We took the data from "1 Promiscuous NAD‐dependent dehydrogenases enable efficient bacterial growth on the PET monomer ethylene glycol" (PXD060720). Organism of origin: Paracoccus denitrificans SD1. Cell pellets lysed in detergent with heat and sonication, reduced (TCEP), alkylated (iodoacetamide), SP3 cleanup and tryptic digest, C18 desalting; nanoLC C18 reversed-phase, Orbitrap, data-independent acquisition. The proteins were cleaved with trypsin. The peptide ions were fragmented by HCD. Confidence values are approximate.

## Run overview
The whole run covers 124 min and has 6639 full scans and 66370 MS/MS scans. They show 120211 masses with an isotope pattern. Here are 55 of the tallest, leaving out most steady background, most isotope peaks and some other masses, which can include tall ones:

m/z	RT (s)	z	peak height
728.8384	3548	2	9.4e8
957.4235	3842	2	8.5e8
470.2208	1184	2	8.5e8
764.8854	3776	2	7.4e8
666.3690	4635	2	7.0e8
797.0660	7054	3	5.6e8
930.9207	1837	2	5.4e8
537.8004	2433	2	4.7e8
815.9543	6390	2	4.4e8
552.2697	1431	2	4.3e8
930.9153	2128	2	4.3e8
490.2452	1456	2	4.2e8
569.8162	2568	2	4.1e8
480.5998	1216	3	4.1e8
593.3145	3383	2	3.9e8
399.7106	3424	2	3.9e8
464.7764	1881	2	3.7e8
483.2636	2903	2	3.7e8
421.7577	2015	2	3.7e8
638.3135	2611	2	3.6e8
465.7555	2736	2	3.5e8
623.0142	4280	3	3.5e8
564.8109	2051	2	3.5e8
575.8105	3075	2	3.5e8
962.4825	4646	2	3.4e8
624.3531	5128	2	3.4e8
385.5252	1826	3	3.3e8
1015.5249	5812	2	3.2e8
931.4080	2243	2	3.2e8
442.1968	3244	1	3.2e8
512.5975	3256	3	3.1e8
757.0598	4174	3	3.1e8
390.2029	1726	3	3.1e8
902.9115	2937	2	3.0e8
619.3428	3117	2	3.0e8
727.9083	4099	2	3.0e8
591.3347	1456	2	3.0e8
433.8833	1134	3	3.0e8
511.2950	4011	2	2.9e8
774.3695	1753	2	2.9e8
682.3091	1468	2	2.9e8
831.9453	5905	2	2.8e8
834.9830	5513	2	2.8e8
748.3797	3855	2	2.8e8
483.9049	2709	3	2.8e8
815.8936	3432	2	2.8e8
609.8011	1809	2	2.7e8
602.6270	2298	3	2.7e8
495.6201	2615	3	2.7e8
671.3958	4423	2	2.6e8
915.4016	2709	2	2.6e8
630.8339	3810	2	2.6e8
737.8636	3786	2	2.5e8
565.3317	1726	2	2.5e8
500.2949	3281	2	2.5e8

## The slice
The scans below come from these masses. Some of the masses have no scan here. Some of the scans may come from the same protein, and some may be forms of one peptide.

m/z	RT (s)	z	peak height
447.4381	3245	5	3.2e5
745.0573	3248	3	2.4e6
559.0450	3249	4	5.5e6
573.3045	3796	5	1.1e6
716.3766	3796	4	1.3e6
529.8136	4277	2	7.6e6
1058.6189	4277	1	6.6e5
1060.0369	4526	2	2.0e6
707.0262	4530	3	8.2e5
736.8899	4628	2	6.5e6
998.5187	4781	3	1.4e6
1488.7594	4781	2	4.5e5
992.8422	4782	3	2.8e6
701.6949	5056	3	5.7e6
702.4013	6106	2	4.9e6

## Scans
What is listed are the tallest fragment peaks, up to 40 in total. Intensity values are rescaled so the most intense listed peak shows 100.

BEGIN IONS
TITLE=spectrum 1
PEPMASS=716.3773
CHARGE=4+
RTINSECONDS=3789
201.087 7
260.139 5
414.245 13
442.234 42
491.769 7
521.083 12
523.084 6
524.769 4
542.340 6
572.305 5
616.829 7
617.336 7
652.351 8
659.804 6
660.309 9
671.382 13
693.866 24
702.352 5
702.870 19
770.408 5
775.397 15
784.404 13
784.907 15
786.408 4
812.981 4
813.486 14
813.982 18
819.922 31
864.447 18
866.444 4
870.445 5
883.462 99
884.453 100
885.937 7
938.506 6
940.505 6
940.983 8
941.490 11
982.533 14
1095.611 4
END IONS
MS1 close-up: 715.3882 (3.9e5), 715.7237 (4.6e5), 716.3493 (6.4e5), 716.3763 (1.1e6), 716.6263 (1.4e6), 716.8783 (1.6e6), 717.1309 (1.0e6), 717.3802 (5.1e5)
Assignments: internal-AE at 201.087, a2+ at 260.139, y4+ at 414.245, y8++ at 442.234, y9++ at 491.769, b9++ at 524.769, y5+ at 542.340, b10-H2O++ at 572.305, b11++ at 616.829, b12++ at 652.351, y6+ at 671.382, b13-H2O++ at 693.866, b13++ at 702.870, b14-H2O++ at 775.397, b14++ at 784.404, b14++ isotope at 784.907, y7+ at 786.408, b15++ at 819.922, b7+ at 864.447, y8+ at 883.462, b17++ at 940.983, b17++ isotope at 941.490, y9+ at 982.533, y10+ at 1095.611
Peptide matches:
- TWSVRPHPSIAATYAEIVPDEKPAAR (99%)
Source protein: HemY domain protein (Pden_1995, A1B3J3)

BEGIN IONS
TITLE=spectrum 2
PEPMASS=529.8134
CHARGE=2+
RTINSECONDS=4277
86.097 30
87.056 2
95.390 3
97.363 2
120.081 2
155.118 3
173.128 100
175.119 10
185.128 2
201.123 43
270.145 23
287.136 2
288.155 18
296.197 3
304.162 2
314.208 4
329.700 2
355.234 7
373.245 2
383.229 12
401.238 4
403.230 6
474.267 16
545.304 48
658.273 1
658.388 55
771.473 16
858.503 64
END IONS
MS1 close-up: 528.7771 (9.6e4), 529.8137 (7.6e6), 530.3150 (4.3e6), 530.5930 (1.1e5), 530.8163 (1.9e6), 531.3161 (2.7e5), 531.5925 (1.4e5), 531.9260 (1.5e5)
Assignments: imm(L/I) at 86.097, a2+ at 173.128, y1+ at 175.119, internal-LA at 185.128, b2+ at 201.123, b3-H2O+ at 270.145, y2-NH3+ at 287.136, b3+ at 288.155, internal-LSI-H2O at 296.197, y2+ at 304.162, internal-LSI at 314.208, y6++ at 329.700, internal-LAAV at 355.234, a4+ at 373.245, b4-H2O+ at 383.229, b4+ at 401.238, y3+ at 403.230, y4+ at 474.267, y5+ at 545.304, y6+ at 658.388, y7+ at 771.473, y8+ at 858.503
Peptide matches:
- SLSILAAVER (99%)
Source protein: HemY domain protein (Pden_1995, A1B3J3)

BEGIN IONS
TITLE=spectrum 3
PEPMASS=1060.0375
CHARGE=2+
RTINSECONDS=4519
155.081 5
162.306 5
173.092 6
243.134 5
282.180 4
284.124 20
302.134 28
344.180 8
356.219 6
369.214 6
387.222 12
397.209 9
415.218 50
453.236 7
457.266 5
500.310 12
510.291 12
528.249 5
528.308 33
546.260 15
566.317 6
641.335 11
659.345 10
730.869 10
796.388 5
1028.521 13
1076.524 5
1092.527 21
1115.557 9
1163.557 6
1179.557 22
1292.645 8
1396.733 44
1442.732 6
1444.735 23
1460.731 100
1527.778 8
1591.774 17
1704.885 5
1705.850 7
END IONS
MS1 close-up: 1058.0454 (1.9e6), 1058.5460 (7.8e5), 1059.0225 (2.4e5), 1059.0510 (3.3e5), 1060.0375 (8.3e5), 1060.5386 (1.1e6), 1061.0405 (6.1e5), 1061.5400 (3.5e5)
Assignments: b2-H2O+ at 155.081, b2+ at 173.092, internal-EI at 243.134, internal-PAL at 282.180, b3-H2O+ at 284.124, b3+ at 302.134, internal-TEI at 344.180, internal-EIL at 356.219, internal-PALS at 369.214, a4+ at 387.222, b4-H2O+ at 397.209, b4+ at 415.218, internal-TEIL at 457.266, a5+ at 500.310, b5-H2O+ at 510.291, b5+ at 528.308, b6-H2O+ at 641.335, b6+ at 659.345, y14++ at 730.869, y15++ at 796.388, y10-CH4SO+ at 1028.521, y10+ at 1092.527, y11-CH4SO+ at 1115.557, y11+ at 1179.557, y12+ at 1292.645, y14-CH4SO+ at 1396.733, y14-H2O+ at 1442.732, y14+ at 1460.731, y15-CH4SO+ at 1527.778, y15+ at 1591.774
Peptide matches:
- ATEILMPALSPTM(ox)EEGTLAK (90%)
Source protein: Pyruvate dehydrogenase E1 component subunit beta (Pden_3891, A1B8W3)

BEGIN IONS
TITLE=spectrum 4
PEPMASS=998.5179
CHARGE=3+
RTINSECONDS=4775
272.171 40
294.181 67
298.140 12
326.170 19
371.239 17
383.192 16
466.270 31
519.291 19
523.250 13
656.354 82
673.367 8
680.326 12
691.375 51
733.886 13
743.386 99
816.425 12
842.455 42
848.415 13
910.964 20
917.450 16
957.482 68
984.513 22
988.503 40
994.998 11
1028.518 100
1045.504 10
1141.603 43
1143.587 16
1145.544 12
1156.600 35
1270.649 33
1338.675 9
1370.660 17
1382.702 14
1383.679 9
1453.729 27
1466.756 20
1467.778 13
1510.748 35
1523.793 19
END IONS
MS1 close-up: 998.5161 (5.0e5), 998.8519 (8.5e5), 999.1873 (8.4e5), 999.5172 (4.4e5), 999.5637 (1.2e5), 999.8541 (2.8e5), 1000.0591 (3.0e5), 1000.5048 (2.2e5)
Assignments: y2+ at 272.171, internal-PPV at 294.181, internal-PEA at 298.140, internal-PVE at 326.170, y3+ at 371.239, internal-GPVE at 383.192, b5+ at 466.270, internal-PPVPQ at 519.291, internal-PQPEA at 523.250, y6+ at 656.354, b7-H2O+ at 673.367, b7+ at 691.375, y14++ at 733.886, y7+ at 743.386, y8+ at 842.455, y18++ at 910.964, y9+ at 957.482, b10+ at 988.503, y10+ at 1028.518, y11+ at 1141.603, y12+ at 1270.649, y14+ at 1466.756, y15+ at 1523.793
Peptide matches:
- ATPPVPQPEAP(ox)APEAGPVEIADVSPGMVPR at M+1 (40%)
- ATPPVPQPEAPAP(ox)EAGPVEIADVSPGMVPR at M+1 (30%)
- ATPPVPQP(ox)EAPAPEAGPVEIADVSPGMVPR at M+1 (5%)
Source protein: HemY domain protein (Pden_1995, A1B3J3), if the peptide is right

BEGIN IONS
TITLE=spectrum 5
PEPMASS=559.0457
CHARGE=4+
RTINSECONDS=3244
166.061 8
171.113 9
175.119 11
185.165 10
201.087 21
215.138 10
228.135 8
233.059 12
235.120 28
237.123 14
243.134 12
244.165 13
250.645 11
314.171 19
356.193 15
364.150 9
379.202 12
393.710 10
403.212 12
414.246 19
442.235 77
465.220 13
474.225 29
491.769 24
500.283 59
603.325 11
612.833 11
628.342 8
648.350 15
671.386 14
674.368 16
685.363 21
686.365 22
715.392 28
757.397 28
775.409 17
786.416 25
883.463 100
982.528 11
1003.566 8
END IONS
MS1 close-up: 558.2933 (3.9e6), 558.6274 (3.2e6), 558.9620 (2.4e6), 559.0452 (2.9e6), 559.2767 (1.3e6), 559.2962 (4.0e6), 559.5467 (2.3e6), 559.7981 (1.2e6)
Against scan 1, this peptide measures about 629.33 Da lighter. Recurring here: scan 1's y4+, y6+, y7+, y8+, y8++, y9+ and y9++. Moved by the same mass: scan 1's b7+ to 235.120 (b2+ here).
Assignments: y1+ at 175.119, internal-AE at 201.087, internal-EI-CO at 215.138, b2+ at 235.120, internal-EI at 243.134, internal-AEI at 314.171, internal-YAE at 364.150, b8-H2O++ at 379.202, y7++ at 393.710, y4+ at 414.246, y8++ at 442.235, y9++ at 491.769, b6+ at 603.325, y11++ at 612.833, y12++ at 648.350, y6+ at 671.386, b7+ at 674.368, b8-H2O+ at 757.397, b8+ at 775.409, y7+ at 786.416, y8+ at 883.463, y9+ at 982.528
Peptide matches:
- PHPSIAATYAEIVPDEKPAAR (99%)
Source protein: HemY domain protein (Pden_1995, A1B3J3)

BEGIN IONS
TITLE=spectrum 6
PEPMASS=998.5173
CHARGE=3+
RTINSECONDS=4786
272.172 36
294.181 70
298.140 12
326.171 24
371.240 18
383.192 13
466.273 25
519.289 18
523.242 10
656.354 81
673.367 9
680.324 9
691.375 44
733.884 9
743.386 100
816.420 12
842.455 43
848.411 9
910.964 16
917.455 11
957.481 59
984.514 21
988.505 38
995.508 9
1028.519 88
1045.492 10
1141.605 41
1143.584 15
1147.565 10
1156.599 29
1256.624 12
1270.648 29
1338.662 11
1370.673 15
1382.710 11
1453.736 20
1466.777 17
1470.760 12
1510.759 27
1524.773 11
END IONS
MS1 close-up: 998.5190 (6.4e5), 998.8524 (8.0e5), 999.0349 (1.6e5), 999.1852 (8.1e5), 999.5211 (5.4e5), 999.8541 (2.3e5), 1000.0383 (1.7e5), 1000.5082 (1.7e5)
Assignments: y2+ at 272.172, internal-PPV at 294.181, internal-PEA at 298.140, y3+ at 371.240, internal-PPVPQ at 519.289, y6+ at 656.354, b7-H2O+ at 673.367, b7+ at 691.375, y7+ at 743.386, y8+ at 842.455, y9+ at 957.481, b10+ at 988.505, y10+ at 1028.519, y11+ at 1141.605, b12+ at 1156.599, y12+ at 1270.648, b14+ at 1382.710, b15+ at 1453.736, b16+ at 1510.759
Peptide matches:
- ATPPVPQPEAPAPEAGP(ox)VEIADVSPGMVPR at M+1 (40%)
- ATPPVPQPEAP(ox)APEAGPVEIADVSPGMVPR at M+1 (25%)
- ATPPVPQPEAPAP(ox)EAGPVEIADVSPGMVPR at M+1 (20%)
Source protein: HemY domain protein (Pden_1995, A1B3J3), if the peptide is right

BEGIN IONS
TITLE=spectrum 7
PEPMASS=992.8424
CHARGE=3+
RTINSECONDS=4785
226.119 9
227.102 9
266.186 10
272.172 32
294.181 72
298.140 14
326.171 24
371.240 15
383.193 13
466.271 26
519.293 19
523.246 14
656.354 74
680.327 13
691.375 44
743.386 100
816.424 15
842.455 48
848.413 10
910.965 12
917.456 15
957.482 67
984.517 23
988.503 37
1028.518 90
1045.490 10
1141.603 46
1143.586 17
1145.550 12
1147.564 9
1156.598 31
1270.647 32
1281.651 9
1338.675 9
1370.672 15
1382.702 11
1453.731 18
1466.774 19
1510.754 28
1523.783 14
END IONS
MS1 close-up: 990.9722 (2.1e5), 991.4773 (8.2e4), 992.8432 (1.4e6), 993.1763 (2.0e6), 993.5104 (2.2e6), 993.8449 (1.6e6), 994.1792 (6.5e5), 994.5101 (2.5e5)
Assignments: internal-PQ at 226.119, internal-PE at 227.102, y2+ at 272.172, internal-PPV at 294.181, internal-PEA at 298.140, internal-PVE at 326.171, y3+ at 371.240, internal-GPVE at 383.193, b5+ at 466.271, internal-PPVPQ at 519.293, y6+ at 656.354, b7+ at 691.375, y7+ at 743.386, y8+ at 842.455, y18++ at 910.965, y9+ at 957.482, b10+ at 988.503, y10+ at 1028.518, y11+ at 1141.603, b12+ at 1156.598, y12+ at 1270.647, b14+ at 1382.702, b15+ at 1453.731, y14+ at 1466.774, b16+ at 1510.754, y15+ at 1523.783
Peptide matches:
- ATPPVPQPEAPAPEAGPVEIADVSPGMVPR (99%)
Source protein: HemY domain protein (Pden_1995, A1B3J3)

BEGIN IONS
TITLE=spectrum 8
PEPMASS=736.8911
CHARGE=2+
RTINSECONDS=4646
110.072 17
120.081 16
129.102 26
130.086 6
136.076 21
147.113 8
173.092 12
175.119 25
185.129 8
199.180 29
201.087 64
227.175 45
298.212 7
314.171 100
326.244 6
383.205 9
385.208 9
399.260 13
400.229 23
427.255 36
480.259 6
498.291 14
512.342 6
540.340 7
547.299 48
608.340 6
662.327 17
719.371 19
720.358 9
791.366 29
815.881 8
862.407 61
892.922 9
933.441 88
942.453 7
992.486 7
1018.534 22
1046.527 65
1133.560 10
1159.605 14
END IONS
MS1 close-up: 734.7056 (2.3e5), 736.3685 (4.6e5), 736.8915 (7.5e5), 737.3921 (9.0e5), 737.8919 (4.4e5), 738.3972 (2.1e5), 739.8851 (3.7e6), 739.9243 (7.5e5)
Assignments: imm(F) at 120.081, a2+ at 173.092, y1+ at 175.119, internal-LA at 185.129, internal-LL-CO at 199.180, b2+ at 201.087, internal-LL at 227.175, internal-LLA at 298.212, b3+ at 314.171, y4-NH3+ at 383.205, internal-LAAE at 385.208, a4+ at 399.260, y4+ at 400.229, b4+ at 427.255, a5+ at 512.342, b5+ at 540.340, y5+ at 547.299, y6+ at 662.327, y7+ at 791.366, y8+ at 862.407, y9+ at 933.441, y10+ at 1046.527, y11+ at 1159.605
Peptide matches:
- AELLLAAEDFPGAR (99%)
Source protein: HemY domain protein (Pden_1995, A1B3J3)

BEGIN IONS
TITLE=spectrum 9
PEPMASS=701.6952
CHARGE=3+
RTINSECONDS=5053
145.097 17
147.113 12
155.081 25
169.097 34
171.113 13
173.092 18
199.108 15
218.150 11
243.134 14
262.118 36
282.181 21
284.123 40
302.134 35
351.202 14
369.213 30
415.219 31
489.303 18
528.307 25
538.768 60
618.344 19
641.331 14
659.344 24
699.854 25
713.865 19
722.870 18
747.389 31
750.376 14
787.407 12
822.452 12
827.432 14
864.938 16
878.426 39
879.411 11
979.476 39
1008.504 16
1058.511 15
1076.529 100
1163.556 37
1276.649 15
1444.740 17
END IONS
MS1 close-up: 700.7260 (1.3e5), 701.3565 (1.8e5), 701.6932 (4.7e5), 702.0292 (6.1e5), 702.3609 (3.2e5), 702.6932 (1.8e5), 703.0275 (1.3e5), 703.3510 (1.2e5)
Against scan 3, this peptide measures about 16.00 Da lighter. Shared peaks include scan 3's b2+, b3+, b4+, b5+ and b6+. Moved by the same mass, divided by the ion's charge: scan 3's y10+ to 1076.529, y11+ to 1163.556, y12+ to 1276.649, y14+ to 1444.740, y14++ to 722.870.
Assignments: a2+ at 145.097, y1+ at 147.113, b2-H2O+ at 155.081, internal-PA at 169.097, internal-PT-CO at 171.113, b2+ at 173.092, internal-PT at 199.108, y2+ at 218.150, internal-EI at 243.134, internal-PAL at 282.181, b3-H2O+ at 284.123, b3+ at 302.134, internal-PALS at 369.213, b4+ at 415.219, y5+ at 489.303, b5+ at 528.307, y10++ at 538.768, y6+ at 618.344, b6-H2O+ at 641.331, b6+ at 659.344, y14-H2O++ at 713.865, y14++ at 722.870, y7+ at 747.389, b8+ at 827.432, y8+ at 878.426, y9+ at 979.476, y10-H2O+ at 1058.511, y10+ at 1076.529, y11+ at 1163.556, y12+ at 1276.649, y14+ at 1444.740
Peptide matches:
- ATEILMPALSPTMEEGTLAK (99%)
Source protein: Pyruvate dehydrogenase E1 component subunit beta (Pden_3891, A1B8W3)

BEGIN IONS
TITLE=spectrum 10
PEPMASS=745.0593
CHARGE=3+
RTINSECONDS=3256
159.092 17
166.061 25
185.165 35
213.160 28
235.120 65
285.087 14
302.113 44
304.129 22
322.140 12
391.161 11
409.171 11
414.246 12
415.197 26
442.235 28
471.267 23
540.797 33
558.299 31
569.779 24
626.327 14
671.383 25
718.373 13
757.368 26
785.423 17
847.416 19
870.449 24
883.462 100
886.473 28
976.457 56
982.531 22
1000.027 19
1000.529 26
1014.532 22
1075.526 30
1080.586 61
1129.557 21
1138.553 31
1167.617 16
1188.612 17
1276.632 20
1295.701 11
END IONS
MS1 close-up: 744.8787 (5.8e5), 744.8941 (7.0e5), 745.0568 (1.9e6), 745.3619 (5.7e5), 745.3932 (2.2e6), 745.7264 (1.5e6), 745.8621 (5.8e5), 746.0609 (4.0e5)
Same neutral mass as scan 5, at another charge and at about the same time. Shared peaks include scan 5's b2+, y4+, y6+, y8+, y8++ and y9+.
Assignments: b2+ at 235.120, y4+ at 414.246, y8++ at 442.235, b11++ at 569.779, b12++ at 626.327, y6+ at 671.383, y8+ at 883.462, y9+ at 982.531, y19++ at 1000.027, y19++ isotope at 1000.529, b11+ at 1138.553, y12+ at 1295.701
Peptide matches:
- PHPSIAATYAEIVPDEKPAAR (90%)
Source protein: HemY domain protein (Pden_1995, A1B3J3)

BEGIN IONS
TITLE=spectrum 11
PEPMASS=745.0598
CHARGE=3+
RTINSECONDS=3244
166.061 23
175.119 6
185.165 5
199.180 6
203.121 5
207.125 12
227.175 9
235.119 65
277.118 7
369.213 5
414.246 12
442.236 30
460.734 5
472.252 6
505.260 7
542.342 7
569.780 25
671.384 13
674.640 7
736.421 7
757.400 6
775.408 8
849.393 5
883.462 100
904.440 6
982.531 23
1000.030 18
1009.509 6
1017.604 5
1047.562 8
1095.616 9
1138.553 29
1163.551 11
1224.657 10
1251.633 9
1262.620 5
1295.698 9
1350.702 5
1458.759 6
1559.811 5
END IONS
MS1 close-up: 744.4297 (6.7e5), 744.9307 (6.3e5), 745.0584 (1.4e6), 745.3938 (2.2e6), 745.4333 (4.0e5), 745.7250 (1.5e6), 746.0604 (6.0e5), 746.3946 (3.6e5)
Same precursor as scan 10 and at about the same time. Recurring here: that scan's b11++, y4+, y6+, y8+, y8++, y9+, y12+ and y19++.
Assignments: y1+ at 175.119, a2+ at 207.125, b2+ at 235.119, internal-PSIA at 369.213, y4+ at 414.246, y8++ at 442.236, b9-H2O++ at 460.734, b10++ at 505.260, y5+ at 542.342, b11++ at 569.780, y6+ at 671.384, b8-H2O+ at 757.400, b8+ at 775.408, y8+ at 883.462, y9+ at 982.531, y19++ at 1000.030, b10+ at 1009.509, y10+ at 1095.616, b11+ at 1138.553, y11+ at 1224.657, b12+ at 1251.633, y12+ at 1295.698, b13+ at 1350.702, y13+ at 1458.759, y14+ at 1559.811
Peptide matches:
- PHPSIAATYAEIVPDEKPAAR (99%)
Source protein: HemY domain protein (Pden_1995, A1B3J3)

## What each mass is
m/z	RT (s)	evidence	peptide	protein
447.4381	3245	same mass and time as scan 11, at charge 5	PHPSIAATYAEIVPDEKPAAR	HemY domain protein (A1B3J3)
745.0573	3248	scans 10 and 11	PHPSIAATYAEIVPDEKPAAR	HemY domain protein (A1B3J3)
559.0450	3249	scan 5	PHPSIAATYAEIVPDEKPAAR	HemY domain protein (A1B3J3)
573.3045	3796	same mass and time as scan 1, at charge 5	TWSVRPHPSIAATYAEIVPDEKPAAR	HemY domain protein (A1B3J3)
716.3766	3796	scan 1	TWSVRPHPSIAATYAEIVPDEKPAAR	HemY domain protein (A1B3J3)
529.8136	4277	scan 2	SLSILAAVER	HemY domain protein (A1B3J3)
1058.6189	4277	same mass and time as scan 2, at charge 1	SLSILAAVER	HemY domain protein (A1B3J3)
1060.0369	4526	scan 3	ATEILMPALSPTM(ox)EEGTLAK	Pyruvate dehydrogenase E1 component subunit beta (A1B8W3)
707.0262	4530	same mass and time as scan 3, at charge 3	ATEILMPALSPTM(ox)EEGTLAK	Pyruvate dehydrogenase E1 component subunit beta (A1B8W3)
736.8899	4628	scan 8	AELLLAAEDFPGAR	HemY domain protein (A1B3J3)
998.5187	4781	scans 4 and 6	ATPPVPQPEAPAPEAGP(ox)VEIADVSPGMVPR at M+1 (only a guess)	HemY domain protein (A1B3J3), if the peptide is right
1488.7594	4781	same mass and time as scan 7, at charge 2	ATPPVPQPEAPAPEAGPVEIADVSPGMVPR	HemY domain protein (A1B3J3)
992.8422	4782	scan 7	ATPPVPQPEAPAPEAGPVEIADVSPGMVPR	HemY domain protein (A1B3J3)
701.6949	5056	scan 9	ATEILMPALSPTMEEGTLAK	Pyruvate dehydrogenase E1 component subunit beta (A1B8W3)
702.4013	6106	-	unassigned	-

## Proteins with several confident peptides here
- Scans 1, 2, 5, 7, 8, 10 and 11: 5 peptides of HemY domain protein (Pden_1995, A1B3J3). These scans cover residues 315-340, 362-375, 390-399 and 498-527 of its 596 residues. Scans 4 and 6 may belong here too.